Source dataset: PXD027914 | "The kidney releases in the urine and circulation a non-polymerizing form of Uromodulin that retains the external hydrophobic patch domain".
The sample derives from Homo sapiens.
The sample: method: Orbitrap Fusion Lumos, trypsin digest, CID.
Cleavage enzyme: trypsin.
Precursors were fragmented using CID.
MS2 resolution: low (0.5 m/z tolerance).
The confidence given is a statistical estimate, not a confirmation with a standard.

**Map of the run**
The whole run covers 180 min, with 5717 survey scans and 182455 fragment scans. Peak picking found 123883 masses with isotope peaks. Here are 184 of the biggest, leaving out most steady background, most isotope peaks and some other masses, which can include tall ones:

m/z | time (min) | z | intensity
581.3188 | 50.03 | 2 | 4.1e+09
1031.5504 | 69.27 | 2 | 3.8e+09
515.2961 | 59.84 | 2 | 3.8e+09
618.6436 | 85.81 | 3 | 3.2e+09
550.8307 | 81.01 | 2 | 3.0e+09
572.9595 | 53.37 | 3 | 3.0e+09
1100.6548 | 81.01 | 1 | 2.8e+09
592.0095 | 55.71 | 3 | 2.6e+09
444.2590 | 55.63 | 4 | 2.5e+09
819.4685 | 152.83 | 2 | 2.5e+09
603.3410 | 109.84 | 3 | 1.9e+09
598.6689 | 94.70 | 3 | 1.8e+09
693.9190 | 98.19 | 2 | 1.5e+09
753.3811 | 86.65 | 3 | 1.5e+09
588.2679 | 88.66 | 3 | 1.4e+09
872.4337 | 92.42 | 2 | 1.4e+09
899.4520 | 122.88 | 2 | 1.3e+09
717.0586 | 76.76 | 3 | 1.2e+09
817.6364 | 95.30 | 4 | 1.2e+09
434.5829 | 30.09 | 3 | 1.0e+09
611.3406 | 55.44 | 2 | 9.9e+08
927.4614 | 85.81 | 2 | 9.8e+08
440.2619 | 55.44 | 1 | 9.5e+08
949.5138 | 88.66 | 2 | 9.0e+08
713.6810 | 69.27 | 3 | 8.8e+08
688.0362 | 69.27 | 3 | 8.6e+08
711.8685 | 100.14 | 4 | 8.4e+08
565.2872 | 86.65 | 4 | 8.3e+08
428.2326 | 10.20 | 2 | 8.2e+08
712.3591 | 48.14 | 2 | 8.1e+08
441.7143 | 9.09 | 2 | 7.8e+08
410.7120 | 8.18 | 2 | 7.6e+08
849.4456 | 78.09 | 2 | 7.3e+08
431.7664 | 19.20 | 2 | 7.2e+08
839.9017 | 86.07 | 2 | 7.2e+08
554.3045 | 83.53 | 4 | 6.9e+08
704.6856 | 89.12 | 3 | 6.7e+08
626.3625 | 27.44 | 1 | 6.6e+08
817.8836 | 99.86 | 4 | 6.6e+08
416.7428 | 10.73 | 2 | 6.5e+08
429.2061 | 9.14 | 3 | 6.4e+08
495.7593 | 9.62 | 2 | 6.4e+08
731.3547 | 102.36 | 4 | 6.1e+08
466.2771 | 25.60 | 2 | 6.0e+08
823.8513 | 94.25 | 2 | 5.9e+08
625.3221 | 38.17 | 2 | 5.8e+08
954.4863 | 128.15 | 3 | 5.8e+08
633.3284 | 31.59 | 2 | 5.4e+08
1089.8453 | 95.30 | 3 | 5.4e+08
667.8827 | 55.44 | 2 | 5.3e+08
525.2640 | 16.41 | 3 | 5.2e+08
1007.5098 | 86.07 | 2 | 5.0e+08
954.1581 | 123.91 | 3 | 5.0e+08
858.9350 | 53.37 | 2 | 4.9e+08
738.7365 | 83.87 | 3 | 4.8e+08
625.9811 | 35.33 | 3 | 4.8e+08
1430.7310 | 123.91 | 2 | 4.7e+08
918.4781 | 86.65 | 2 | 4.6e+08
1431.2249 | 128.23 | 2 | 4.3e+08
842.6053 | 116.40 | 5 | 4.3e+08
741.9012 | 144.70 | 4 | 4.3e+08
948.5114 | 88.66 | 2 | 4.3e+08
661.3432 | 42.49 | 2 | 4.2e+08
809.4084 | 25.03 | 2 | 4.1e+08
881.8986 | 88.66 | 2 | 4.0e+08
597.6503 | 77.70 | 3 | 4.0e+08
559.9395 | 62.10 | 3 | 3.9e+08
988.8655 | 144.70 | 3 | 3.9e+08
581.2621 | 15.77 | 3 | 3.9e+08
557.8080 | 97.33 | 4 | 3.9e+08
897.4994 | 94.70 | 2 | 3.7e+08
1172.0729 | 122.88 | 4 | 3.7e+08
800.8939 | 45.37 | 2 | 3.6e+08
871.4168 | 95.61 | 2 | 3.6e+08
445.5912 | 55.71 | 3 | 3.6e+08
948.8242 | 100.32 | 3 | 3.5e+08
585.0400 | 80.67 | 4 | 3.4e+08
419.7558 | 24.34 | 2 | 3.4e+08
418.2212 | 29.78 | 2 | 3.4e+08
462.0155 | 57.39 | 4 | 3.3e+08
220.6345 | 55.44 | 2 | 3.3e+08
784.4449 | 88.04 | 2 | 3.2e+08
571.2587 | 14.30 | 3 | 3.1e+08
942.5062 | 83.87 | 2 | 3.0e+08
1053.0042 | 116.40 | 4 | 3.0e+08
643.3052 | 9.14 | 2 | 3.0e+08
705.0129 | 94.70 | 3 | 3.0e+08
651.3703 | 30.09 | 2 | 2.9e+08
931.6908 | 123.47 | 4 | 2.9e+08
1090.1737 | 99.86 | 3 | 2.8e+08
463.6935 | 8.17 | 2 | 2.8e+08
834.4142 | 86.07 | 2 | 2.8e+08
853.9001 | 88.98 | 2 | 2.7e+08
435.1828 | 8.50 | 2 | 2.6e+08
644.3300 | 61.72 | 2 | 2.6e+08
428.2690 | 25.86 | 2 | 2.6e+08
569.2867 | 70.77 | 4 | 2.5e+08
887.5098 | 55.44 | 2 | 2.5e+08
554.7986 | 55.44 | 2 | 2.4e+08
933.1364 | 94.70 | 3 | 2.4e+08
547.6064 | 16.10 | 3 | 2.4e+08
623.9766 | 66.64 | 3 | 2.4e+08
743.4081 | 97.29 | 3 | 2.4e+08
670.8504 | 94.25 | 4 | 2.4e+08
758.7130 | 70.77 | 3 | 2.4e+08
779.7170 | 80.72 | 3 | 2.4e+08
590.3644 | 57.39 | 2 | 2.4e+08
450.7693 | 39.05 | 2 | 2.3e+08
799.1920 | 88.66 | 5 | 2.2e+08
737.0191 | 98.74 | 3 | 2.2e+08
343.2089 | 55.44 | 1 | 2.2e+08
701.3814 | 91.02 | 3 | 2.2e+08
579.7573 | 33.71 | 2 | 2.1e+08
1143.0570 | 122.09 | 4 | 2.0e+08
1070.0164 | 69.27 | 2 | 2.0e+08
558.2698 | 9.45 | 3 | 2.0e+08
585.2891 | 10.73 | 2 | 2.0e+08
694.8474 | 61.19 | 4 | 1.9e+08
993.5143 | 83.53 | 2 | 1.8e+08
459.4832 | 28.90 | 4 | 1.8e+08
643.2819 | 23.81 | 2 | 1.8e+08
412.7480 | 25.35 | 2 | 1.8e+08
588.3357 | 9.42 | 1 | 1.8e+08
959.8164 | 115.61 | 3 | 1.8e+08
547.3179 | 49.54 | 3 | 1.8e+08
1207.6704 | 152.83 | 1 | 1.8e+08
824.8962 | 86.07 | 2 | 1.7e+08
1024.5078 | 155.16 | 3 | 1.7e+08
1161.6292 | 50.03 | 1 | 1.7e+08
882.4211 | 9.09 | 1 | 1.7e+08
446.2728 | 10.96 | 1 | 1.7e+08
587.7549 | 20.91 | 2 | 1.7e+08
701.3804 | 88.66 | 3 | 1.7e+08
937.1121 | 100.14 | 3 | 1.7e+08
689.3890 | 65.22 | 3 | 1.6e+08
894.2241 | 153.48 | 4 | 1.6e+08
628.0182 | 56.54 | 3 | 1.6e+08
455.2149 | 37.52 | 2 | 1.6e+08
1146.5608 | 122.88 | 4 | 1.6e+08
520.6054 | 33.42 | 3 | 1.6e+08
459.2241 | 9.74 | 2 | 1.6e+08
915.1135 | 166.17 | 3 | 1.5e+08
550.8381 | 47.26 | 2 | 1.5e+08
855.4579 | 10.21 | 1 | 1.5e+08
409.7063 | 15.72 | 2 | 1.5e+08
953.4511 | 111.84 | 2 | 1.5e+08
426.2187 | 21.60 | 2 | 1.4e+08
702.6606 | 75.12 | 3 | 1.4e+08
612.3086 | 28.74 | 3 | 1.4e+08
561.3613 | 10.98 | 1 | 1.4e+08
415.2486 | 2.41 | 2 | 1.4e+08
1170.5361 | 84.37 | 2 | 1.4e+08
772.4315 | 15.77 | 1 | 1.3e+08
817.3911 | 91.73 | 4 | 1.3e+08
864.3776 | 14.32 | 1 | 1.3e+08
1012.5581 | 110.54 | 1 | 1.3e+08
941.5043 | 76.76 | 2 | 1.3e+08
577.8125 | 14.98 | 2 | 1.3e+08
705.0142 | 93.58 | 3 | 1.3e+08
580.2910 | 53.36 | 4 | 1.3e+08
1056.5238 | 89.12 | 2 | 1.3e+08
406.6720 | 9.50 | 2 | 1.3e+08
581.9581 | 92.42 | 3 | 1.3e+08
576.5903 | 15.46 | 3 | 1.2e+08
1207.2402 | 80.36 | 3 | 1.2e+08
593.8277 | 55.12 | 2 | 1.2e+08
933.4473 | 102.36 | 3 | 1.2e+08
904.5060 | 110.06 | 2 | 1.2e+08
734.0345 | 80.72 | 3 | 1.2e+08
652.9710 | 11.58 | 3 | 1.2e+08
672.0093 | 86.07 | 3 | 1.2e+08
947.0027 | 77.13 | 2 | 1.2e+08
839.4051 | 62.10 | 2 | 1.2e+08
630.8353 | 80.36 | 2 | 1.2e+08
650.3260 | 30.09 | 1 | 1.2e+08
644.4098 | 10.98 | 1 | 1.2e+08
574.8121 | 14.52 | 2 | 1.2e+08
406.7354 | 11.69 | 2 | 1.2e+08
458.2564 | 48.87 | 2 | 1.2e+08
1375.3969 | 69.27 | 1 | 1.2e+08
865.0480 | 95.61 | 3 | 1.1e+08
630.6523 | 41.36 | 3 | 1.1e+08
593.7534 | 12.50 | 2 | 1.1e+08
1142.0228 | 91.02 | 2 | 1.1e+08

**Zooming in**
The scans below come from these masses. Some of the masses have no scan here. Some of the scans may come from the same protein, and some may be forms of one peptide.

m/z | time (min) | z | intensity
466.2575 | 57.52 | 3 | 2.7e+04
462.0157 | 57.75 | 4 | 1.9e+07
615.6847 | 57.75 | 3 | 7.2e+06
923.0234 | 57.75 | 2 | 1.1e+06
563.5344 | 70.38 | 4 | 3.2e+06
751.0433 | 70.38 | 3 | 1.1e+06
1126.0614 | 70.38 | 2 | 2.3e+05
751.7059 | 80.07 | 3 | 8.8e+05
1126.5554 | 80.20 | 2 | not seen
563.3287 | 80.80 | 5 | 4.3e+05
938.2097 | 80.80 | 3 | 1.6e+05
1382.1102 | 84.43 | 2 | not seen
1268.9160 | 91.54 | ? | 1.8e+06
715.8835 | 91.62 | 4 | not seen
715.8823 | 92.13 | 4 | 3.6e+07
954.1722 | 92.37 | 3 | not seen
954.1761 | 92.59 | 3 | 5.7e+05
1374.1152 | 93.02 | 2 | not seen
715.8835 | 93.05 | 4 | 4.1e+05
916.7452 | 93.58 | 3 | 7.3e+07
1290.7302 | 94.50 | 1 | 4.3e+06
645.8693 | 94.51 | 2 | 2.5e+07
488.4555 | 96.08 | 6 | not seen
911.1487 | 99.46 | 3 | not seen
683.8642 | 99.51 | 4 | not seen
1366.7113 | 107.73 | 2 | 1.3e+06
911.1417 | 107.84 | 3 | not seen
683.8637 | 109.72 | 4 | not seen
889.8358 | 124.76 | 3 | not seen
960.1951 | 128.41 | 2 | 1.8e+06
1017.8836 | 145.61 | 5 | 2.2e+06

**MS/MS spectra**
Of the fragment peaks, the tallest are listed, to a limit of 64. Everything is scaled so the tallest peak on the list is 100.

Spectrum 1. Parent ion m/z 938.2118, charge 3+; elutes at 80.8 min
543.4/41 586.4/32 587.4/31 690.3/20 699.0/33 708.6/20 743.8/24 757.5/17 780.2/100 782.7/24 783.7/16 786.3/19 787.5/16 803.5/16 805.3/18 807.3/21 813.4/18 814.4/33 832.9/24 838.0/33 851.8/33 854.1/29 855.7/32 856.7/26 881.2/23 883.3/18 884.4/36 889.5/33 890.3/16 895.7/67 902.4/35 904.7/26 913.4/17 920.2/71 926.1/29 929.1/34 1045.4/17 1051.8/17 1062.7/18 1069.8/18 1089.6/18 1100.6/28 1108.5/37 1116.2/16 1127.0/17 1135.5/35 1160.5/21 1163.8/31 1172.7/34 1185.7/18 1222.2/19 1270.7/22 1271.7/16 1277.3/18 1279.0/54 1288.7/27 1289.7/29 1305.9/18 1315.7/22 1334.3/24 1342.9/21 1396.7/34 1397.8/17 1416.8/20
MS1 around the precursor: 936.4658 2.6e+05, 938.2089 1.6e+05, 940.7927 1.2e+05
Annotation:
| m/z | ion |
|---|---|
| 543.4 | y5 |
| 699.0 | y12 2+ |
| 757.5 | y7 or b13 2+ |
| 814.4 | b14 2+ or b21 3+ |
| 851.8 | b22 3+ |
| 895.7 | y23 3+ or b15 2+ |
| 1051.8 | y18 2+ |
| 1108.5 | y19 2+ |
| 1135.5 | b19 2+ |
| 1172.7 | y20 2+ |
| 1185.7 | y10 |
| 1222.2 | y21 2+ |
| 1277.3 | b22 2+ |
| 1279.0 | y22 2+ |
| 1342.9 | y23 2+ |
| 1396.7 | y12 |
| 1397.8 | y12 13C |
| 1416.8 | b12 |
Possible sequences:
  KQLVEIEKVVLHPNYHQVDIGLIK [almost certain, 99%]
Source protein: Haptoglobin-related protein (HPR, P00739)

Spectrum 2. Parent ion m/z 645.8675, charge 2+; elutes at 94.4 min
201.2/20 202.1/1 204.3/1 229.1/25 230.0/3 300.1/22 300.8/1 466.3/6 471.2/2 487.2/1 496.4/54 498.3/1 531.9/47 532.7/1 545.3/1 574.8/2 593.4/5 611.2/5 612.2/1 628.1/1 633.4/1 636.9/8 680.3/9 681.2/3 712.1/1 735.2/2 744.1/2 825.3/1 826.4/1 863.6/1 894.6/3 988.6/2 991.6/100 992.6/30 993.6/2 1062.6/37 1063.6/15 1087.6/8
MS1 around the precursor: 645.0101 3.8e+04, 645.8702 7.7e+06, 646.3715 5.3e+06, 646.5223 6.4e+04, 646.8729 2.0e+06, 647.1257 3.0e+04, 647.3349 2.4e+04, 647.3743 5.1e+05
Annotation:
| m/z | ion |
|---|---|
| 201.2 | a2 |
| 229.1 | b2 |
| 300.1 | b3 |
| 466.3 | y4 |
| 496.4 | y9 2+ |
| 498.3 | b5 |
| 531.9 | y10 2+ |
| 593.4 | b6-H2O |
| 611.2 | b6 |
| 612.2 | b6 13C |
| 636.9 | parent-H2O 2+ |
| 680.3 | y6 |
| 681.2 | y6 13C |
| 894.6 | y8 |
| 991.6 | y9 |
| 992.6 | y9 13C |
| 1062.6 | y10 |
| 1063.6 | y10 13C |
| 1087.6 | b10 |
Possible sequences:
  DIAPTLTLYVGK [almost certain, 99%]
Source protein: Haptoglobin-related protein (HPR, P00739) (or a close relative)

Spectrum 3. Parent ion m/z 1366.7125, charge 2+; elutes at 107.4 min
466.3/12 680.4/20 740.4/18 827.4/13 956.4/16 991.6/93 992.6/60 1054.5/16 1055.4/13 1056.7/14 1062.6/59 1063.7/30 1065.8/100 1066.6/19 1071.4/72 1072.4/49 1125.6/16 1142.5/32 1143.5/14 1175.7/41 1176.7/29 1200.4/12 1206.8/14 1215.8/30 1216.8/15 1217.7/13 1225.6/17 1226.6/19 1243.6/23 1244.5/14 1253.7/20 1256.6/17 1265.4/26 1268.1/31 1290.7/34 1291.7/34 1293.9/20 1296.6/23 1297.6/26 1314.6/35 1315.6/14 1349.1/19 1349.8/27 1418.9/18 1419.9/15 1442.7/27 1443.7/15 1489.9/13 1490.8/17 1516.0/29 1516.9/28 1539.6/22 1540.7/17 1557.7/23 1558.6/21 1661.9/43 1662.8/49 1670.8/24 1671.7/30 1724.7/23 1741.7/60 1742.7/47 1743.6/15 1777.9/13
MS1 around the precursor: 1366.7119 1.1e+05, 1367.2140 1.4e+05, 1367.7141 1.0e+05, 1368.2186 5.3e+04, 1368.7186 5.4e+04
Compared with scan 2, this peptide measures about 1441.69 Da heavier. Recurring here: scan 2's y4, y6, y9 and y10. Shifted by that mass: scan 2's b2 to 1670.8 (b15 here), b3 to 1741.7 (b16 here).
Annotation:
| m/z | ion |
|---|---|
| 466.3 | y4 |
| 680.4 | y6 |
| 740.4 | b6 |
| 827.4 | b7 |
| 956.4 | b8 |
| 991.6 | y9 |
| 992.6 | y9 13C |
| 1054.5 | b9-NH3 |
| 1055.4 | b9-NH3 13C |
| 1056.7 | y20-H2O 2+ |
| 1062.6 | y10 |
| 1063.7 | y10 13C |
| 1065.8 | y20 2+ |
| 1071.4 | b9 |
| 1072.4 | b9 13C |
| 1125.6 | b10-NH3 |
| 1142.5 | b10 |
| 1143.5 | b10 13C |
| 1175.7 | y11 |
| 1176.7 | y11 13C |
| 1215.8 | b22 2+ |
| 1225.6 | b11-H2O |
| 1226.6 | b11-NH3 |
| 1243.6 | b11 |
| 1244.5 | b11 13C |
| 1290.7 | y12 |
| 1291.7 | y12 13C |
| 1293.9 | b24 2+ |
| 1296.6 | b12-H2O |
| 1297.6 | b12-NH3 |
| 1314.6 | b12 |
| 1315.6 | b12 13C |
| 1418.9 | y13 |
| 1419.9 | y13 13C |
| 1442.7 | b13 |
| 1443.7 | b13 13C |
| 1489.9 | y14 |
| 1539.6 | b14-H2O |
| 1557.7 | b14 |
| 1558.6 | b14 13C |
| 1661.9 | y16 |
| 1662.8 | y16 13C |
| 1670.8 | b15 |
| 1671.7 | b15 13C |
| 1724.7 | b16-NH3 |
| 1741.7 | b16 |
| 1742.7 | b16 13C |
Possible sequences:
  N(+0.98)LFLNHSEN(+0.98)ATAKDIAPTLTLYVGK [about even, 50%]
  NLFLN(+0.98)HSEN(+0.98)ATAKDIAPTLTLYVGK [about even, 45%]
The fragments leave the site open.
Source protein: Haptoglobin-related protein (HPR, P00739) (or a close relative)

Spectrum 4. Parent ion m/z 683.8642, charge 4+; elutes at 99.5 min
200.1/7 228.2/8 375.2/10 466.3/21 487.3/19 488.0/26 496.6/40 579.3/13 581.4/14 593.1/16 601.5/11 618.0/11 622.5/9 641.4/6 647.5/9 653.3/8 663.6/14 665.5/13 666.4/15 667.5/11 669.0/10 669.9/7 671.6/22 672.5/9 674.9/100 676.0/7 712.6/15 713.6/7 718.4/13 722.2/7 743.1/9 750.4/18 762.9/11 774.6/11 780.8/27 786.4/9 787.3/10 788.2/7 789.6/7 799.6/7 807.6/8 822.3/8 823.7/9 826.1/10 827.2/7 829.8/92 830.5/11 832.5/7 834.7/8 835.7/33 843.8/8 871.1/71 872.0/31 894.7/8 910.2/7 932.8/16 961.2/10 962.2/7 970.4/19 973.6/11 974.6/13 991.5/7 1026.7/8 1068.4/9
Annotation:
| m/z | ion |
|---|---|
| 200.1 | a2 |
| 228.2 | b2 |
| 375.2 | b3 |
| 466.3 | y4 |
| 496.6 | y9 2+ |
| 579.3 | y5 |
| 835.7 | b15 2+ or y23 3+ |
| 843.8 | b23 3+ |
| 871.1 | b16 2+ |
| 894.7 | y8 |
| 961.2 | b18-H2O 2+ |
| 970.4 | b18 2+ |
| 973.6 | y9-H2O |
| 974.6 | y9-NH3 |
| 991.5 | y9 |
| 1026.7 | b19 2+ |
Possible sequences:
  NLFLNHSEN(+0.98)ATAKDIAPTLTLYVGK picked at isotope +1 [less likely, 35%]
  NLFLN(+0.98)HSENATAKDIAPTLTLYVGK picked at isotope +1 [less likely, 35%]
  NLFLN(+0.98)HSEN(+0.98)ATAKDIAPTLTLYVGK [less likely, 15%]
A deamidated peptide is hard to tell from a heavier isotope of the unmodified one.
Source protein: Haptoglobin-related protein (HPR, P00739) (or a close relative)

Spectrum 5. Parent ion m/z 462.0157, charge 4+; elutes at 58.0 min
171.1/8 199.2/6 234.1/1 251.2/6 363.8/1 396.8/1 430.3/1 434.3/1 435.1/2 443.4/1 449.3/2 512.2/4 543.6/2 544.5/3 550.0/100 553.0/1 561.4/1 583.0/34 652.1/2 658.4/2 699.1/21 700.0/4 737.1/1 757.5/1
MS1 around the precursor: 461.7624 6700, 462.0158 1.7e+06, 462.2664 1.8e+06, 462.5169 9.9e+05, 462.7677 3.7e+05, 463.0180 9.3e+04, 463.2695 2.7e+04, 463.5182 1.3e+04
Annotation:
| m/z | ion |
|---|---|
| 171.1 | a2 |
| 199.2 | b2 |
| 430.3 | y4 |
| 449.3 | b4 |
| 550.0 | y14 3+ |
| 583.0 | y15 3+ |
| 658.4 | y6 |
| 699.1 | y12 2+ |
Possible sequences:
  VVLHPNYHQVDIGLIK [almost certain, 99%]
Source protein: Haptoglobin-related protein (HPR, P00739)

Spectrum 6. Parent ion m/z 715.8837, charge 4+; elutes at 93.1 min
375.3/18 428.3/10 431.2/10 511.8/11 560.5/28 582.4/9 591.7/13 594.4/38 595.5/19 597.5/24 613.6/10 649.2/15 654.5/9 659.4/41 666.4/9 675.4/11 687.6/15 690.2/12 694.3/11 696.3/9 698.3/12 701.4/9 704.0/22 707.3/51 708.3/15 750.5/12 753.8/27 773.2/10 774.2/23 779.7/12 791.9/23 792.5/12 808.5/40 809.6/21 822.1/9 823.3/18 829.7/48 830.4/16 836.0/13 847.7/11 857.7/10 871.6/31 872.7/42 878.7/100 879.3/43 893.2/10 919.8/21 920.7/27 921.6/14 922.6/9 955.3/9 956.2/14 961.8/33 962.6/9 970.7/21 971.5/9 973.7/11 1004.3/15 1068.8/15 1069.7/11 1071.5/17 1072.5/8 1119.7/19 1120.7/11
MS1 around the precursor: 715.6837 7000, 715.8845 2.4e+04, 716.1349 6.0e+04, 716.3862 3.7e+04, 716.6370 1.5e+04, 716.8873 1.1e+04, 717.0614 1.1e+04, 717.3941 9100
Annotation:
| m/z | ion |
|---|---|
| 375.3 | b3 |
| 431.2 | y4 |
| 511.8 | y9 2+ |
| 560.5 | y10 2+ |
| 594.4 | y5 |
| 595.5 | y5 13C |
| 707.3 | y6 |
| 708.3 | y6 13C |
| 774.2 | y14 2+ |
| 808.5 | y7 |
| 829.7 | y23 3+ |
| 836.0 | b15 2+ |
| 871.6 | b16 2+ |
| 878.7 | y24 3+ |
| 921.6 | y8 |
| 922.6 | y8 13C |
| 970.7 | b18 2+ |
| 1071.5 | b9 |
| 1072.5 | b9 13C |
| 1119.7 | y10 |
| 1120.7 | y10 13C |
Possible sequences:
  NLFLN(+0.98)HSEN(+0.98)ATAKDIAPTLTLYVGKK [about even, 55%]
  N(+0.98)LFLNHSEN(+0.98)ATAKDIAPTLTLYVGKK [less likely, 25%]
  N(+0.98)LFLN(+0.98)HSENATAKDIAPTLTLYVGKK [less likely, 10%]
The fragments leave the site open.
Source protein: Haptoglobin-related protein (HPR, P00739) (or a close relative)

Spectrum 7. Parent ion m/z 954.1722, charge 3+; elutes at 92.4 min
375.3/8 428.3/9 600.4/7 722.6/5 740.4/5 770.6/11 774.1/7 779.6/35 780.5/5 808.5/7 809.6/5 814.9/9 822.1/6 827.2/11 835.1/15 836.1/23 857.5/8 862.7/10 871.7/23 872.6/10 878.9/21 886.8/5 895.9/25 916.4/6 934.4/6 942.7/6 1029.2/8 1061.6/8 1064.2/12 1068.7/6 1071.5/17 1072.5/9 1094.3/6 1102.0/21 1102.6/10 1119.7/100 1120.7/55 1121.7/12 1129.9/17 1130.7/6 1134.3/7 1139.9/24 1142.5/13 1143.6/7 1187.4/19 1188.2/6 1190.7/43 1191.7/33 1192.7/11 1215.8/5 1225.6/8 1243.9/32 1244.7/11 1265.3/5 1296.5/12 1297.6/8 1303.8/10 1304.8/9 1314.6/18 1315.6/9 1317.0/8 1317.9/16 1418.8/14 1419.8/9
Annotation:
| m/z | ion |
|---|---|
| 375.3 | b3 |
| 740.4 | b6 |
| 770.6 | b14-H2O 2+ |
| 774.1 | y14 2+ |
| 779.6 | b14 2+ |
| 808.5 | y7 |
| 836.1 | b15 2+ |
| 871.7 | b16 2+ |
| 878.9 | y24 3+ |
| 895.9 | y17 2+ |
| 1068.7 | b20-H2O 2+ |
| 1071.5 | b9 |
| 1072.5 | b9 13C |
| 1102.6 | y10-NH3 |
| 1119.7 | y10 |
| 1120.7 | y10 13C |
| 1129.9 | y21 2+ |
| 1134.3 | b21 2+ |
| 1142.5 | b10 |
| 1143.6 | b10 13C |
| 1187.4 | y22 2+ |
| 1190.7 | y11 |
| 1191.7 | y11 13C |
| 1215.8 | b22 2+ |
| 1225.6 | b11-H2O |
| 1243.9 | y23 2+ |
| 1265.3 | b23 2+ |
| 1296.5 | b12-H2O |
| 1303.8 | y12 |
| 1304.8 | y12 13C |
| 1314.6 | b12 |
| 1315.6 | b12 13C |
| 1418.8 | y13 |
| 1419.8 | y13 13C |
Possible sequences:
  NLFLN(+0.98)HSEN(+0.98)ATAKDIAPTLTLYVGKK [highly likely, 85%]
  N(+0.98)LFLNHSEN(+0.98)ATAKDIAPTLTLYVGKK [less likely, 5%]
The fragments leave the site open.
Source protein: Haptoglobin-related protein (HPR, P00739) (or a close relative)

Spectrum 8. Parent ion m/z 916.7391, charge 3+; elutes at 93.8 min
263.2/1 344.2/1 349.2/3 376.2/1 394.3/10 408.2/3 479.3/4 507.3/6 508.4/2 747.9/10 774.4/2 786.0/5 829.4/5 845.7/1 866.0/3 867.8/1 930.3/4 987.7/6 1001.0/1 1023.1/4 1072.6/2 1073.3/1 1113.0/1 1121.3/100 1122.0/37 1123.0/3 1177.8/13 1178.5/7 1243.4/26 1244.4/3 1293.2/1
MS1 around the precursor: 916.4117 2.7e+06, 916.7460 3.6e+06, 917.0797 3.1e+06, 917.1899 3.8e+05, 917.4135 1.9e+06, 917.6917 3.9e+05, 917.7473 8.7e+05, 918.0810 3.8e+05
Annotation:
| m/z | ion |
|---|---|
| 263.2 | b2 |
| 394.3 | b3 |
| 507.3 | b4 |
| 508.4 | b4 13C |
| 747.9 | y19 3+ |
| 774.4 | b7 |
| 829.4 | y21 3+ |
| 866.0 | y14 2+ |
| 930.3 | y15 2+ |
| 1121.3 | y19 2+ |
| 1177.8 | y20 2+ |
| 1243.4 | y21 2+ |
Possible sequences:
  YVMLPVADQ(+0.98)YDC(+57.02)ITHYEGSTC(+57.02)PK [more likely than not, 75%]
  YVMLPVADQYDC(+57.02)ITHYEGSTC(+57.02)PK picked at isotope +1 [less likely, 5%]
A deamidated peptide is hard to tell from a heavier isotope of the unmodified one.
Source protein: Haptoglobin-related protein (HPR, P00739), if the peptide is right

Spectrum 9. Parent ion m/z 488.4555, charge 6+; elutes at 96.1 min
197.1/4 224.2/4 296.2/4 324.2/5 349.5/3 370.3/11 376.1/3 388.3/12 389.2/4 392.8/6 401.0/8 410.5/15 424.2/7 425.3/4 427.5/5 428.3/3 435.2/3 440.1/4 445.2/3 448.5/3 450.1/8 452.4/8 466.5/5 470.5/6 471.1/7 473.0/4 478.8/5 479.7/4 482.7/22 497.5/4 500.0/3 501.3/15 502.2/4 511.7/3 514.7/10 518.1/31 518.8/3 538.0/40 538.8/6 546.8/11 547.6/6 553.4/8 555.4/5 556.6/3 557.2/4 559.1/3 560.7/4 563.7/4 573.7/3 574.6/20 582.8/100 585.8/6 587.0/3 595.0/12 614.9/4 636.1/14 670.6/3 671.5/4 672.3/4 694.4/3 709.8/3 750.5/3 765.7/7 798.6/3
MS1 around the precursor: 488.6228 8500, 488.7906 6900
Annotation:
| m/z | ion |
|---|---|
| 370.3 | y3-H2O |
| 388.3 | y3 |
| 389.2 | y3 13C |
| 501.3 | y4 |
| 502.2 | y4 13C |
| 514.7 | y13 3+ |
| 546.8 | y14 3+ |
| 671.5 | y6 |
Possible sequences:
  QLVEIEKVVLHPNYHQVDIGLIKLK [almost certain, 99%]
Source protein: Haptoglobin-related protein (HPR, P00739)

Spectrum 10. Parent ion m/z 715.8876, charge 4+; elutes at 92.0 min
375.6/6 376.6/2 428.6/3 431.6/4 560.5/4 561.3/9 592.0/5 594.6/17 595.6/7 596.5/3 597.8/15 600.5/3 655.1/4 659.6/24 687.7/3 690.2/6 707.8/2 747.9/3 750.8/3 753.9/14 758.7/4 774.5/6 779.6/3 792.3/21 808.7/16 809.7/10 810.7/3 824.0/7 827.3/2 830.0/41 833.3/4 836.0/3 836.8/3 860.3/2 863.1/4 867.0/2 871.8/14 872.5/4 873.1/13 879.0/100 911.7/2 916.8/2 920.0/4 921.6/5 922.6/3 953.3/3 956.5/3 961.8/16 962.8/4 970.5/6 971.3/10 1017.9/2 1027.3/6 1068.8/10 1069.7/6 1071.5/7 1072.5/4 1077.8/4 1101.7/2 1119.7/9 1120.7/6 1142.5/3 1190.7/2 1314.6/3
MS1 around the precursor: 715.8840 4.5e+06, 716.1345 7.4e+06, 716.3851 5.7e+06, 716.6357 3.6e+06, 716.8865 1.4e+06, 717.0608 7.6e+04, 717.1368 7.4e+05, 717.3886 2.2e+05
Same neutral mass as scan 7, in a different charge state and at about the same time. A modification may sit on another residue here, which would move the fragments between the two sites. The peaks in common include that scan's b10, b12, b14 2+, b15 2+, b16 2+, y7, y10 and y11.
Annotation:
| m/z | ion |
|---|---|
| 594.6 | y5 |
| 595.6 | y5 13C |
| 597.8 | y17 3+ |
| 779.6 | b14 2+ |
| 808.7 | y7 |
| 836.0 | b15 2+ |
| 860.3 | y16 2+ |
| 871.8 | b16 2+ |
| 920.0 | b17 2+ |
| 921.6 | y8 |
| 922.6 | y8 13C |
| 953.3 | y18 2+ |
| 956.5 | b8 |
| 961.8 | b18-H2O 2+ |
| 970.5 | b18 2+ |
| 1027.3 | b19 2+ |
| 1068.8 | b20-H2O 2+ |
| 1071.5 | b9 |
| 1072.5 | b9 13C |
| 1077.8 | b20 2+ |
| 1119.7 | y10 |
| 1120.7 | y10 13C |
| 1142.5 | b10 |
| 1190.7 | y11 |
| 1314.6 | b12 |
Possible sequences:
  N(+0.98)LFLNHSEN(+0.98)ATAKDIAPTLTLYVGKK [more likely than not, 65%]
  NLFLN(+0.98)HSEN(+0.98)ATAKDIAPTLTLYVGKK [less likely, 30%]
The fragments leave the site open.
Source protein: Haptoglobin-related protein (HPR, P00739) (or a close relative)

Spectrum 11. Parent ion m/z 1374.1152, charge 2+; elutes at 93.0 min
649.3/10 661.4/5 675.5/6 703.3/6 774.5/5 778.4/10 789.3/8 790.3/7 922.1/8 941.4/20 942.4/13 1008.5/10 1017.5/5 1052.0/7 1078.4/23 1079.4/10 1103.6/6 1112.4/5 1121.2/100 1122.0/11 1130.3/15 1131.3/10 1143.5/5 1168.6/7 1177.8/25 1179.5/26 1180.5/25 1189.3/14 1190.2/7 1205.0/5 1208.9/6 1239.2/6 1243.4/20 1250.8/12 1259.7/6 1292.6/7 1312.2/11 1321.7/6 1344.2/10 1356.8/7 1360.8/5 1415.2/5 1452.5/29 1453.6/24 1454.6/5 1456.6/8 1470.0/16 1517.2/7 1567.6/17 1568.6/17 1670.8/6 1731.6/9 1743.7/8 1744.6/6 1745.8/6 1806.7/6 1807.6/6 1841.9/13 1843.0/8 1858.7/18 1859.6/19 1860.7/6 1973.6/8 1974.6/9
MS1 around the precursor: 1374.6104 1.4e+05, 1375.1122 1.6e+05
Annotation:
| m/z | ion |
|---|---|
| 649.3 | y6 |
| 675.5 | a6 |
| 703.3 | b6 |
| 774.5 | b7 |
| 778.4 | y7 |
| 941.4 | y8 |
| 942.4 | y8 13C |
| 1017.5 | b9 |
| 1078.4 | y9 |
| 1079.4 | y9 13C |
| 1121.2 | y19 2+ |
| 1168.6 | y20-H2O 2+ |
| 1177.8 | y20 2+ |
| 1179.5 | y10 |
| 1180.5 | b10 |
| 1452.5 | y12 |
| 1453.6 | y12 13C |
| 1567.6 | y13 |
| 1806.7 | b15 |
| 1807.6 | b15 13C |
| 1858.7 | y15 |
| 1859.6 | y15 13C |
Possible sequences:
  YVMLPVADQYDC(+57.02)ITHYEGSTC(+57.02)PK [almost certain, 99%]
Source protein: Haptoglobin-related protein (HPR, P00739)

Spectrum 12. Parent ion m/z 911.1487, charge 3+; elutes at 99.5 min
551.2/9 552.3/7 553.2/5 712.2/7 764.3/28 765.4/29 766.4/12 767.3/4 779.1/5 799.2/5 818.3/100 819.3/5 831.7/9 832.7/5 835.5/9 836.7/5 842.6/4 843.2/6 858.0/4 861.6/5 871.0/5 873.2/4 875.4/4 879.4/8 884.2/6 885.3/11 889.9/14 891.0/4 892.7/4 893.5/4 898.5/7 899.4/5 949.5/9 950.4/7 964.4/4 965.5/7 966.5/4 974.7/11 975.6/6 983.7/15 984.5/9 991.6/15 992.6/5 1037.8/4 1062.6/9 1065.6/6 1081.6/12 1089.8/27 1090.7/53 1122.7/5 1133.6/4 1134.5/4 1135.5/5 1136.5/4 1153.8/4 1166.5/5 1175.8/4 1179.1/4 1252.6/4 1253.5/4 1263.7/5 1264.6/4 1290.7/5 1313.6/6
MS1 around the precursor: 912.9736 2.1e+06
Compared with scan 7, this peptide measures about 129.07 Da lighter. Moved by the same mass, divided by the ion's charge: scan 7's y17 2+ to 831.7 (y16 2+ here), y21 2+ to 1065.6 (y20 2+ here), y22 2+ to 1122.7 (y21 2+ here).
Annotation:
| m/z | ion |
|---|---|
| 831.7 | y16 2+ |
| 835.5 | b15 2+ or y23 3+ |
| 871.0 | b16 2+ |
| 974.7 | y9-NH3 |
| 975.6 | y9-NH3 13C |
| 991.6 | y9 |
| 992.6 | y9 13C |
| 1062.6 | y10 |
| 1065.6 | y20 2+ |
| 1122.7 | y21 2+ |
| 1133.6 | b21 2+ |
| 1175.8 | y11 |
| 1290.7 | y12 |
| 1313.6 | b12 |
Possible sequences:
  NLFLNHSEN(+0.98)ATAKDIAPTLTLYVGK [more likely than not, 70%]
  NLFLN(+0.98)HSENATAKDIAPTLTLYVGK [less likely, 10%]
The fragments leave the site open.
Source protein: Haptoglobin-related protein (HPR, P00739) (or a close relative), if the peptide is right

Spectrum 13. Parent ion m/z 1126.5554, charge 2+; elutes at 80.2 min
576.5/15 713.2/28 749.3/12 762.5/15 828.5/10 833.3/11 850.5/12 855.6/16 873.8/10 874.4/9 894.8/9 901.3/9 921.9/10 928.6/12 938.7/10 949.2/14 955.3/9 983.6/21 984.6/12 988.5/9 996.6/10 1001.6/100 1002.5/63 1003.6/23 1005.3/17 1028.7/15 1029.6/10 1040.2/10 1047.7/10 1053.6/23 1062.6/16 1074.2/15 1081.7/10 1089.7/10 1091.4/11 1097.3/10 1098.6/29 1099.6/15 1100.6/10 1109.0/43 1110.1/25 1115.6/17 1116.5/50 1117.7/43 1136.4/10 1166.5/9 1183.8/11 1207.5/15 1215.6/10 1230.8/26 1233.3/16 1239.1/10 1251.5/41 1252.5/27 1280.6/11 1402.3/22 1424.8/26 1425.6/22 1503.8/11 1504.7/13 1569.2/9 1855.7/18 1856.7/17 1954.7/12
Annotation:
| m/z | ion |
|---|---|
| 749.3 | b7 |
| 928.6 | b17 2+ |
| 983.6 | y8-H2O |
| 984.6 | y8-H2O 13C |
| 1001.6 | y8 |
| 1002.5 | y8 13C |
| 1053.6 | b19 2+ |
| 1098.6 | y9-H2O |
| 1099.6 | y9-H2O 13C |
| 1116.5 | y9 |
| 1136.4 | b11 |
| 1251.5 | b12 |
| 1252.5 | b12 13C |
| 1503.8 | y13 |
| 1855.7 | b17 |
| 1856.7 | b17 13C |
Possible sequences:
  VGYVSGWGQSDN(+0.98)FKLTDHLK [more likely than not, 75%]
Source protein: Haptoglobin-related protein (HPR, P00739), if the peptide is right

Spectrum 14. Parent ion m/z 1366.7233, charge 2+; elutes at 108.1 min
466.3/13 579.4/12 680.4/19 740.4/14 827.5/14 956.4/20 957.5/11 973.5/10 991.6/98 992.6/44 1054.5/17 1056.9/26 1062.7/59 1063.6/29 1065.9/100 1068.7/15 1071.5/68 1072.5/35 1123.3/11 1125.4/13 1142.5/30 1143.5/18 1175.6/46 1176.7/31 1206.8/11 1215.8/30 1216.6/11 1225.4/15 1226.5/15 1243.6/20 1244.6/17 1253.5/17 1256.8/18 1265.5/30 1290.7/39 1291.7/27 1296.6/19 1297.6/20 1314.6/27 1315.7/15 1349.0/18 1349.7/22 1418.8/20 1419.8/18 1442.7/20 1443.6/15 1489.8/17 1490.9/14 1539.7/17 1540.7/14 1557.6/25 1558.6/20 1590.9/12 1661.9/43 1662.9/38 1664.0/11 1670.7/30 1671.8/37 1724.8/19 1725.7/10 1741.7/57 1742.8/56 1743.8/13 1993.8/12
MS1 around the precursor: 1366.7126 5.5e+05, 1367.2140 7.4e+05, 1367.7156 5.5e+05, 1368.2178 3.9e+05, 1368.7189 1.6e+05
Against scan 7, this peptide measures about 128.06 Da lighter. Shared peaks include that scan's b6, b9, b10, b12 and b22 2+. Moved by the same mass: scan 7's y7 to 680.4 (y6 here), y10 to 991.6 (y9 here), y11 to 1062.7 (y10 here), y12 to 1175.6 (y11 here), y13 to 1290.7 (y12 here).
Annotation:
| m/z | ion |
|---|---|
| 466.3 | y4 |
| 579.4 | y5 |
| 680.4 | y6 |
| 740.4 | b6 |
| 827.5 | b7 |
| 956.4 | b8 |
| 957.5 | b8 13C |
| 973.5 | y9-H2O |
| 991.6 | y9 |
| 992.6 | y9 13C |
| 1054.5 | b9-NH3 |
| 1062.7 | y10 |
| 1063.6 | y10 13C |
| 1065.9 | y20 2+ |
| 1071.5 | b9 |
| 1072.5 | b9 13C |
| 1123.3 | y21 2+ |
| 1125.4 | b10-NH3 |
| 1142.5 | b10 |
| 1143.5 | b10 13C |
| 1175.6 | y11 |
| 1176.7 | y11 13C |
| 1215.8 | b22 2+ |
| 1225.4 | b11-H2O |
| 1243.6 | b11 |
| 1244.6 | b11 13C |
| 1290.7 | y12 |
| 1291.7 | y12 13C |
| 1296.6 | b12-H2O |
| 1297.6 | b12-NH3 |
| 1314.6 | b12 |
| 1315.7 | b12 13C |
| 1418.8 | y13 |
| 1419.8 | y13 13C |
| 1442.7 | b13 |
| 1443.6 | b13 13C |
| 1489.8 | y14 |
| 1490.9 | y14 13C |
| 1539.7 | b14-H2O |
| 1557.6 | b14 |
| 1558.6 | b14 13C |
| 1590.9 | y15 |
| 1661.9 | y16 |
| 1662.9 | y16 13C |
| 1670.7 | b15 |
| 1671.8 | b15 13C |
| 1724.8 | b16-NH3 |
| 1725.7 | b16-NH3 13C |
| 1741.7 | b16 |
| 1742.8 | b16 13C |
Possible sequences:
  NLFLN(+0.98)HSEN(+0.98)ATAKDIAPTLTLYVGK [more likely than not, 80%]
  N(+0.98)LFLNHSEN(+0.98)ATAKDIAPTLTLYVGK [less likely, 15%]
The fragments leave the site open.
Source protein: Haptoglobin-related protein (HPR, P00739) (or a close relative)

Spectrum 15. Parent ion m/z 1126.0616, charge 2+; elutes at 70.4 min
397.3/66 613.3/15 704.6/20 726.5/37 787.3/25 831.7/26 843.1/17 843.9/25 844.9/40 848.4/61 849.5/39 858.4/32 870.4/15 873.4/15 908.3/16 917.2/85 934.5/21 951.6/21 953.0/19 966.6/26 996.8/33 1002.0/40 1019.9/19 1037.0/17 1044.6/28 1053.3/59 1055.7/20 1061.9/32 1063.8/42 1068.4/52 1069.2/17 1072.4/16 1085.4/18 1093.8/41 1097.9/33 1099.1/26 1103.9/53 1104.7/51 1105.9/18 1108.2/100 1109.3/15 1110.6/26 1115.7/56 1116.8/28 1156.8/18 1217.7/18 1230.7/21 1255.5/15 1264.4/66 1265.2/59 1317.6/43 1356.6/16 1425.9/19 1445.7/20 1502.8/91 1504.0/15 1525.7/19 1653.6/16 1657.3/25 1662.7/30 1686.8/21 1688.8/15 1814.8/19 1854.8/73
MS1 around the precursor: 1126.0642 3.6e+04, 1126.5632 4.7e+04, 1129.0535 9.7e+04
Annotation:
| m/z | ion |
|---|---|
| 397.3 | y3 |
| 613.3 | y5 |
| 726.5 | y6 |
| 844.9 | y14 2+ |
| 873.4 | y15 2+ |
| 917.2 | y16 2+ |
| 934.5 | b9 |
| 966.6 | y17 2+ |
| 996.8 | b18 2+ |
| 1053.3 | b19 2+ |
| 1115.7 | y9 |
| 1116.8 | y9 13C |
| 1230.7 | y10 |
| 1317.6 | y11 |
| 1445.7 | y12 |
| 1502.8 | y13 |
| 1504.0 | y13 13C |
| 1525.7 | b14 |
| 1688.8 | y14 |
| 1854.8 | b17 |
Possible sequences:
  VGYVSGWGQSDNFKLTDHLK [almost certain, 99%]
Source protein: Haptoglobin-related protein (HPR, P00739)

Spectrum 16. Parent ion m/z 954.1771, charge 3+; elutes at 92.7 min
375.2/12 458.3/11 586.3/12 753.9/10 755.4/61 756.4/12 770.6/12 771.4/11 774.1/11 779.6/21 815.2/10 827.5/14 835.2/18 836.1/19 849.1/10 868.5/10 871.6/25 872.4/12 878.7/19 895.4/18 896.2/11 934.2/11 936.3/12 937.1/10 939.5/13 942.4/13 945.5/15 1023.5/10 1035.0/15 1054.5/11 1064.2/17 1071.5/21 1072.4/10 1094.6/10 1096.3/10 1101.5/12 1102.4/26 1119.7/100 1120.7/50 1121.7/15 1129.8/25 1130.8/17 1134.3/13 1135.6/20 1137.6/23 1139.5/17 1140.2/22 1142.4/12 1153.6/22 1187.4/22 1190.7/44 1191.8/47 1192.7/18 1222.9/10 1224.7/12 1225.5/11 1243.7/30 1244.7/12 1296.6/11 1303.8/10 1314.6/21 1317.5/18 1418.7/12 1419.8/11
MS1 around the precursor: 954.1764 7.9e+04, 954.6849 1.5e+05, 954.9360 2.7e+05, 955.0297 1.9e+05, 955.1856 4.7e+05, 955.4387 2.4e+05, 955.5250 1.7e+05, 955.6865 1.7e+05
The same precursor as scan 7 and at about the same time. The peaks in common include scan 7's b16 2+, b21 2+, y10, y11, y12, y14 2+, y21 2+ and y22 2+.
Annotation:
| m/z | ion |
|---|---|
| 375.2 | b3 |
| 586.3 | b5-NH3 |
| 774.1 | y14 2+ |
| 779.6 | b14 2+ |
| 836.1 | b15 2+ |
| 871.6 | b16 2+ |
| 1071.5 | b9 |
| 1072.4 | b9 13C |
| 1119.7 | y10 |
| 1120.7 | y10 13C |
| 1129.8 | y21 2+ |
| 1134.3 | b21 2+ |
| 1142.4 | b10 |
| 1187.4 | y22 2+ |
| 1190.7 | y11 |
| 1243.7 | y23 2+ or b11 |
| 1296.6 | b12-H2O |
| 1303.8 | y12 |
| 1314.6 | b12 |
| 1317.5 | y24 2+ |
Possible sequences:
  NLFLN(+0.98)HSEN(+0.98)ATAKDIAPTLTLYVGKK [highly likely, 90%]
Source protein: Haptoglobin-related protein (HPR, P00739) (or a close relative)

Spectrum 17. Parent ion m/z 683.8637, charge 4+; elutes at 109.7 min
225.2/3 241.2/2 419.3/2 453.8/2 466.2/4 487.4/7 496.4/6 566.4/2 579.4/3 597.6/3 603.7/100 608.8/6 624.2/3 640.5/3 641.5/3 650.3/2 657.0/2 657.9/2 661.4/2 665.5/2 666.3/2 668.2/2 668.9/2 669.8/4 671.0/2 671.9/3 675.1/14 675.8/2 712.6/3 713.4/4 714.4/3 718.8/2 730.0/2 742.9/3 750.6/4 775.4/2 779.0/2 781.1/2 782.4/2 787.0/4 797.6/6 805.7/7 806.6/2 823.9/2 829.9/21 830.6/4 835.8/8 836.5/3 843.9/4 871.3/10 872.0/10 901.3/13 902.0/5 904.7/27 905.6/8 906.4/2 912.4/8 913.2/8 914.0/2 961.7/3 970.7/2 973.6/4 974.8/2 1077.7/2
Annotation:
| m/z | ion |
|---|---|
| 466.2 | y4 |
| 579.4 | y5 |
| 829.9 | y23-NH3 3+ or y23-H2O 3+ |
| 871.3 | b16 2+ |
| 970.7 | b18 2+ |
| 973.6 | y9-H2O |
| 974.8 | y9-H2O 13C |
| 1077.7 | b20 2+ |
Possible sequences:
  N(+0.98)LFLN(+0.98)HSENATAKDIAPTLTLYVGK [less likely, 20%]
  N(+0.98)LFLNHSEN(+0.98)ATAKDIAPTLTLYVGK [less likely, 20%]
  NLFLN(+0.98)HSEN(+0.98)ATAKDIAPTLTLYVGK [less likely, 20%]
  NLFLN(+0.98)HSENATAKDIAPTLTLYVGK picked at isotope +1 [less likely, 10%]
Source protein: Haptoglobin-related protein (HPR, P00739) (or a close relative), if the peptide is right

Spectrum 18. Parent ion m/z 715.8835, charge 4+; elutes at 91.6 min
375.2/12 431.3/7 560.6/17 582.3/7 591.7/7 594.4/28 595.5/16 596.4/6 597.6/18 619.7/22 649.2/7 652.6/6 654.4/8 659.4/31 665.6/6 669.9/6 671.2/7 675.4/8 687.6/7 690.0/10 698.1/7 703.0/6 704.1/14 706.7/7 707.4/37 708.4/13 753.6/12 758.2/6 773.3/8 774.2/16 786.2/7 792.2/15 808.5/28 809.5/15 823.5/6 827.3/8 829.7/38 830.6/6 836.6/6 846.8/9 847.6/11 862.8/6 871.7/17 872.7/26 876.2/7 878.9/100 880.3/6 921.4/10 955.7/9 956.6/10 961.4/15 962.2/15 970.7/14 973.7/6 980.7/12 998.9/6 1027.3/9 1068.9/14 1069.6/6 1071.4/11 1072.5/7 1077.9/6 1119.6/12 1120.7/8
Same neutral mass as scan 16, at another charge. The peaks in common include that scan's b3, b9, b16 2+, y10 and y14 2+.
Annotation:
| m/z | ion |
|---|---|
| 375.2 | b3 |
| 431.3 | y4 |
| 594.4 | y5 |
| 597.6 | y17 3+ |
| 652.6 | y12 2+ |
| 707.4 | y6 |
| 708.4 | y6 13C |
| 753.6 | y21 3+ |
| 774.2 | y14 2+ |
| 808.5 | y7 |
| 829.7 | y23 3+ |
| 871.7 | b16 2+ |
| 878.9 | y24 3+ |
| 921.4 | y8 |
| 970.7 | b18 2+ |
| 1027.3 | b19 2+ |
| 1071.4 | b9 |
| 1072.5 | b9 13C |
| 1119.6 | y10 |
| 1120.7 | y10 13C |
Possible sequences:
  NLFLN(+0.98)HSEN(+0.98)ATAKDIAPTLTLYVGKK [more likely than not, 65%]
  N(+0.98)LFLNHSEN(+0.98)ATAKDIAPTLTLYVGKK [less likely, 25%]
  N(+0.98)LFLN(+0.98)HSENATAKDIAPTLTLYVGKK [less likely, 5%]
The fragments leave the site open.
Source protein: Haptoglobin-related protein (HPR, P00739) (or a close relative)

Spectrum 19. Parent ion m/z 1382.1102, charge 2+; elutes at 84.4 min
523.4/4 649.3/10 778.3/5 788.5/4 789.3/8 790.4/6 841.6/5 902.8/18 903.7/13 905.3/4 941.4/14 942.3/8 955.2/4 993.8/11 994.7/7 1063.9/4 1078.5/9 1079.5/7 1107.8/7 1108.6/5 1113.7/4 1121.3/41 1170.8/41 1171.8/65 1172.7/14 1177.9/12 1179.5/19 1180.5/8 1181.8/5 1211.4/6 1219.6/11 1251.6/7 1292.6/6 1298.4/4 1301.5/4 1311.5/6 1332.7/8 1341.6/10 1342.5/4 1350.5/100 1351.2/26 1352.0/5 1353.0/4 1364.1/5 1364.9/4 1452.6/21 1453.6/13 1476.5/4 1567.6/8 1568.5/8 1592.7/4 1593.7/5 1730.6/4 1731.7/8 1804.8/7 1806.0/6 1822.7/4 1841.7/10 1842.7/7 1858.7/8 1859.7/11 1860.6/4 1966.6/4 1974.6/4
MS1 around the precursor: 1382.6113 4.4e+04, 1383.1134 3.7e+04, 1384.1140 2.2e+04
Relative to scan 11, this peptide measures about 15.99 Da heavier. The peaks in common include that scan's y7, y8, y9, y12, y13, y15, y19 2+ and y20 2+. Shifted by that mass: that scan's b7 to 790.4, b15 to 1822.7.
Annotation:
| m/z | ion |
|---|---|
| 649.3 | y6 |
| 778.3 | y7 |
| 790.4 | b7 |
| 905.3 | b8 |
| 941.4 | y8 |
| 942.3 | y8 13C |
| 1078.5 | y9 |
| 1079.5 | y9 13C |
| 1121.3 | y19 2+ |
| 1177.9 | y20 2+ |
| 1179.5 | y10 or b10-NH3 |
| 1292.6 | y11 |
| 1311.5 | b11 |
| 1452.6 | y12 |
| 1453.6 | y12 13C |
| 1567.6 | y13 |
| 1568.5 | y13 13C |
| 1730.6 | y14 |
| 1804.8 | b15-H2O |
| 1822.7 | b15 |
| 1841.7 | y15-NH3 |
| 1842.7 | y15-NH3 13C |
| 1858.7 | y15 |
| 1859.7 | y15 13C |
Possible sequences:
  YVM(+15.99)LPVADQYDC(+57.02)ITHYEGSTC(+57.02)PK [almost certain, 99%]
Source protein: Haptoglobin-related protein (HPR, P00739)

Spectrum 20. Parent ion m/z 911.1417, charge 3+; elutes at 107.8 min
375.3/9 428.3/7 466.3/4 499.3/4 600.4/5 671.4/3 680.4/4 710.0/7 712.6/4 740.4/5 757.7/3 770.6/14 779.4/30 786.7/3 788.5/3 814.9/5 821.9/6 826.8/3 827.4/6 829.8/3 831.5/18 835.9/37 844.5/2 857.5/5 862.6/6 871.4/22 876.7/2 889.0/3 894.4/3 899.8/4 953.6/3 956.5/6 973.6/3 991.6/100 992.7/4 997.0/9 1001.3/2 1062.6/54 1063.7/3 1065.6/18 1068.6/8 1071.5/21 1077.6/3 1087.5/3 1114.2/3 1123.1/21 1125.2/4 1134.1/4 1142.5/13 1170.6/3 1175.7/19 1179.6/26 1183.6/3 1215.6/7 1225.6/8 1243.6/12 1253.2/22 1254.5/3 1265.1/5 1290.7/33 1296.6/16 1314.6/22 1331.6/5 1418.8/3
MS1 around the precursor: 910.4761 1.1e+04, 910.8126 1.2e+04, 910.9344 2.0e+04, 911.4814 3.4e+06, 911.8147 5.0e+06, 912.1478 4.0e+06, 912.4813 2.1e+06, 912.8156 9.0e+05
Compared with scan 7, this peptide measures about 129.09 Da lighter. Shared peaks include that scan's b3. Shifted by that mass, divided by the ion's charge: scan 7's y14 2+ to 710.0 (y13 2+ here), y17 2+ to 831.5 (y16 2+ here), y21 2+ to 1065.6 (y20 2+ here), y22 2+ to 1123.1 (y21 2+ here).
Annotation:
| m/z | ion |
|---|---|
| 375.3 | b3 |
| 466.3 | y4 |
| 680.4 | y6 |
| 710.0 | y13 2+ |
| 831.5 | y16 2+ |
| 835.9 | b15 2+ or y23 3+ |
| 889.0 | y17 2+ |
| 953.6 | y18 2+ |
| 973.6 | y9-H2O |
| 991.6 | y9 |
| 992.7 | y9 13C |
| 997.0 | y19 2+ |
| 1062.6 | y10 |
| 1063.7 | y10 13C |
| 1065.6 | y20 2+ |
| 1123.1 | y21 2+ |
| 1175.7 | y11 |
| 1225.6 | b11-NH3 |
| 1243.6 | y23-H2O 2+ |
| 1290.7 | y12 |
| 1296.6 | b12-NH3 |
| 1418.8 | y13 |
Possible sequences:
  NLFLNHSEN(+0.98)ATAKDIAPTLTLYVGK [highly likely, 85%]
Source protein: Haptoglobin-related protein (HPR, P00739) (or a close relative)

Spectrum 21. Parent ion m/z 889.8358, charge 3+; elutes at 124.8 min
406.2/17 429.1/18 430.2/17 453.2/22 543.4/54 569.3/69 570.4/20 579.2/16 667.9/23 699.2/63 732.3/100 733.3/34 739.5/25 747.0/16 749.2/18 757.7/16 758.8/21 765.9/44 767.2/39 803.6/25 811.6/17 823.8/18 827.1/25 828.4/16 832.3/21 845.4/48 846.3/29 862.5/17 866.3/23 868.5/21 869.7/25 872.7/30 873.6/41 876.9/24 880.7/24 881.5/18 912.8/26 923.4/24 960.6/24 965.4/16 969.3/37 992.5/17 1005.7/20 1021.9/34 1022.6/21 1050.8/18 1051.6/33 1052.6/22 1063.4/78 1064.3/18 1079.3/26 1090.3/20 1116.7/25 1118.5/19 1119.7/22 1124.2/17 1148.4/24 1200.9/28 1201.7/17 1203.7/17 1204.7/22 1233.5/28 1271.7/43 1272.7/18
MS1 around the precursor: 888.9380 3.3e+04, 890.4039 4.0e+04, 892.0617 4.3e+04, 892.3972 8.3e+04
Compared with scan 1, this peptide measures about 145.13 Da lighter. The peaks in common include that scan's y5, y12 2+ and y18 2+. Shifted by that mass, divided by the ion's charge: that scan's b12 to 1271.7 (b11 here), b19 2+ to 1063.4 (b18 2+ here), b22 2+ to 1204.7 (b21 2+ here).
Annotation:
| m/z | ion |
|---|---|
| 453.2 | b4 |
| 543.4 | y5 |
| 699.2 | y12 2+ |
| 765.9 | b20 3+ |
| 767.2 | y13 2+ |
| 823.8 | b14 2+ or y14 2+ |
| 868.5 | y8-NH3 |
| 873.6 | y15 2+ |
| 923.4 | y16 2+ |
| 1005.7 | b17 2+ |
| 1022.6 | y9 |
| 1051.6 | y18 2+ |
| 1063.4 | b18 2+ |
| 1116.7 | b10-H2O |
| 1119.7 | b19 2+ |
| 1148.4 | b20 2+ |
| 1204.7 | b21 2+ |
| 1271.7 | b11 |
| 1272.7 | b11 13C |
Possible sequences:
  (-17.03)-QLVEIEKVVLHPNYHQVDIGLIK [almost certain, 99%]
Source protein: Haptoglobin-related protein (HPR, P00739)

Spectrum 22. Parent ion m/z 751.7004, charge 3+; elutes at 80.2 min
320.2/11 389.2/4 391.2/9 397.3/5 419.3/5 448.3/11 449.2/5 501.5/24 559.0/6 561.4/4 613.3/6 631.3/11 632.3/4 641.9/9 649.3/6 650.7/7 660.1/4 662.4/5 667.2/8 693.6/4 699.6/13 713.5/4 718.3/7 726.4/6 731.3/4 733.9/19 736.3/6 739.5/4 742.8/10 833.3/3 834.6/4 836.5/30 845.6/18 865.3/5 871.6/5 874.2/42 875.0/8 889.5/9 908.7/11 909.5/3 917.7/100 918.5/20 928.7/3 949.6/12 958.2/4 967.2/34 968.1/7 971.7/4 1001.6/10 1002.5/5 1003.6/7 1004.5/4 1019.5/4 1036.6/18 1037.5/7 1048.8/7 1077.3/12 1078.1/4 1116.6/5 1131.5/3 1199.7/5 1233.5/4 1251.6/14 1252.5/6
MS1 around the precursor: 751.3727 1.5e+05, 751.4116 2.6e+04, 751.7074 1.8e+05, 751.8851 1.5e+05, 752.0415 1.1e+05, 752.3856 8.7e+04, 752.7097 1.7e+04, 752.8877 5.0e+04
Relative to scan 15, this peptide measures about 1.97 Da heavier. The peaks in common include scan 15's y3, y5 and y6.
Annotation:
| m/z | ion |
|---|---|
| 320.2 | b3 |
| 391.2 | a4 |
| 397.3 | y3 |
| 419.3 | b4 |
| 501.5 | y8 2+ |
| 613.3 | y5 |
| 660.1 | y11 2+ |
| 726.4 | y6 |
| 731.3 | b7-H2O |
| 836.5 | y7-H2O |
| 871.6 | b16 2+ |
| 874.2 | y15 2+ |
| 917.7 | y16 2+ |
| 967.2 | y17 2+ |
| 1001.6 | y8 |
| 1002.5 | y8 13C |
| 1077.3 | y19 2+ |
| 1116.6 | y9 |
Possible sequences:
  VGYVSGWGQ(+0.98)SDN(+0.98)FKLTDHLK [about even, 60%]
  VGYVSGWGQSDN(+0.98)FKLTDHLK picked at isotope +1 [less likely, 30%]
A deamidated peptide is hard to tell from a heavier isotope of the unmodified one.
Source protein: Haptoglobin-related protein (HPR, P00739)

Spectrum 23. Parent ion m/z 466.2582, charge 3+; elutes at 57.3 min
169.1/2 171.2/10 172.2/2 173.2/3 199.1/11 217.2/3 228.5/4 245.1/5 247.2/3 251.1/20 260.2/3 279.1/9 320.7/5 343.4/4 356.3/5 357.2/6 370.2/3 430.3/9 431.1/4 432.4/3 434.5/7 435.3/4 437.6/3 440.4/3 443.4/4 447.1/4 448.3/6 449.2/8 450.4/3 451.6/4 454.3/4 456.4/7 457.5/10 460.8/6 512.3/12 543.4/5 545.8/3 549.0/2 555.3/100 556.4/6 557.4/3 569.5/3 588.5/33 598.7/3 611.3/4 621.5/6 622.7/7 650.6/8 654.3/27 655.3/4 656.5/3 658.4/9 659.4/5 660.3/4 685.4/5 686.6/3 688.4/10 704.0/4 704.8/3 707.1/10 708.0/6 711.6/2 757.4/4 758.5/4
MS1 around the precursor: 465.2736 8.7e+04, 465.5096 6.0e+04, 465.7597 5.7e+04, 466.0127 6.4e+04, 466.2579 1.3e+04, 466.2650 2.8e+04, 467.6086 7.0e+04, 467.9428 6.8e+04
Annotation:
| m/z | ion |
|---|---|
| 260.2 | y2 |
| 430.3 | y4 |
| 512.3 | b4 |
| 543.4 | y5 |
| 650.6 | y11 2+ |
| 658.4 | y6 |
| 659.4 | y6 13C |
| 757.4 | y7 |
Possible sequences:
  PNYHQVDIGLIK [almost certain, 99%]
Source protein: Haptoglobin-related protein (HPR, P00739)

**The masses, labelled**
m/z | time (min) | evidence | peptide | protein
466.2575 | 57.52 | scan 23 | PNYHQVDIGLIK | HPR
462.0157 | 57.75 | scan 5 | VVLHPNYHQVDIGLIK | HPR
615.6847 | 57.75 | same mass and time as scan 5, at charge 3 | VVLHPNYHQVDIGLIK | HPR
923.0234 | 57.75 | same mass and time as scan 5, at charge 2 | VVLHPNYHQVDIGLIK | HPR
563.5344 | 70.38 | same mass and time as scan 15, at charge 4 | VGYVSGWGQSDNFKLTDHLK | HPR
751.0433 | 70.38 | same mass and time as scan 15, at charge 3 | VGYVSGWGQSDNFKLTDHLK | HPR
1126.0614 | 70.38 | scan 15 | VGYVSGWGQSDNFKLTDHLK | HPR
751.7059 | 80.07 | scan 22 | VGYVSGWGQ(+0.98)SDN(+0.98)FKLTDHLK (uncertain) | HPR
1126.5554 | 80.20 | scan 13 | VGYVSGWGQSDN(+0.98)FKLTDHLK (uncertain) | HPR, if the peptide is right
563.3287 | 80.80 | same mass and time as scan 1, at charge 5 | KQLVEIEKVVLHPNYHQVDIGLIK | HPR
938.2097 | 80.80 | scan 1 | KQLVEIEKVVLHPNYHQVDIGLIK | HPR
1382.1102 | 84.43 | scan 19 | YVM(+15.99)LPVADQYDC(+57.02)ITHYEGSTC(+57.02)PK | HPR
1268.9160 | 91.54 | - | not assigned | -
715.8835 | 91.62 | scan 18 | NLFLN(+0.98)HSEN(+0.98)ATAKDIAPTLTLYVGKK (site uncertain) | HPR (or a close relative)
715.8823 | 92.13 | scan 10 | N(+0.98)LFLNHSEN(+0.98)ATAKDIAPTLTLYVGKK (site uncertain) | HPR (or a close relative)
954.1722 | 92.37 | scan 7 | NLFLN(+0.98)HSEN(+0.98)ATAKDIAPTLTLYVGKK (site uncertain) | HPR (or a close relative)
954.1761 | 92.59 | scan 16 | NLFLN(+0.98)HSEN(+0.98)ATAKDIAPTLTLYVGKK | HPR (or a close relative)
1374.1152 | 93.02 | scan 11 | YVMLPVADQYDC(+57.02)ITHYEGSTC(+57.02)PK | HPR
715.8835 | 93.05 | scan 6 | NLFLN(+0.98)HSEN(+0.98)ATAKDIAPTLTLYVGKK (site uncertain) | HPR (or a close relative)
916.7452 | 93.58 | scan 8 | YVMLPVADQ(+0.98)YDC(+57.02)ITHYEGSTC(+57.02)PK (uncertain) | HPR, if the peptide is right
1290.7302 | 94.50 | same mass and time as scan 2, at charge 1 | DIAPTLTLYVGK | HPR (or a close relative)
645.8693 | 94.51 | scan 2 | DIAPTLTLYVGK | HPR (or a close relative)
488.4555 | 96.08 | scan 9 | QLVEIEKVVLHPNYHQVDIGLIKLK | HPR
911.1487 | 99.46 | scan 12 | NLFLNHSEN(+0.98)ATAKDIAPTLTLYVGK (uncertain) | HPR (or a close relative), if the peptide is right
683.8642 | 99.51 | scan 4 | NLFLNHSEN(+0.98)ATAKDIAPTLTLYVGK picked at isotope +1 (uncertain) | HPR (or a close relative)
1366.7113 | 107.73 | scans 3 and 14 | NLFLN(+0.98)HSEN(+0.98)ATAKDIAPTLTLYVGK (site uncertain) | HPR (or a close relative)
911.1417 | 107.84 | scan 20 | NLFLNHSEN(+0.98)ATAKDIAPTLTLYVGK | HPR (or a close relative)
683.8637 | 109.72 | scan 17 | N(+0.98)LFLN(+0.98)HSENATAKDIAPTLTLYVGK (only a guess) | HPR (or a close relative), if the peptide is right
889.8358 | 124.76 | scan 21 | (-17.03)-QLVEIEKVVLHPNYHQVDIGLIK | HPR
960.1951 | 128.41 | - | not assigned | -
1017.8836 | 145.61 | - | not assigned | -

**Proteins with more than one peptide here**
- Scans 1, 2, 3, 4, 5, 6, 7, 9, 10, 11, 14, 15, 16, 18, 19, 20, 21, 22 and 23: 10 peptides of Haptoglobin-related protein (HPR, P00739). These scans cover residues 145-195 and 220-262 of its 348 residues. 3 of the peptides could also come from a close relative. Scans 8, 12, 13 and 17 may belong here too.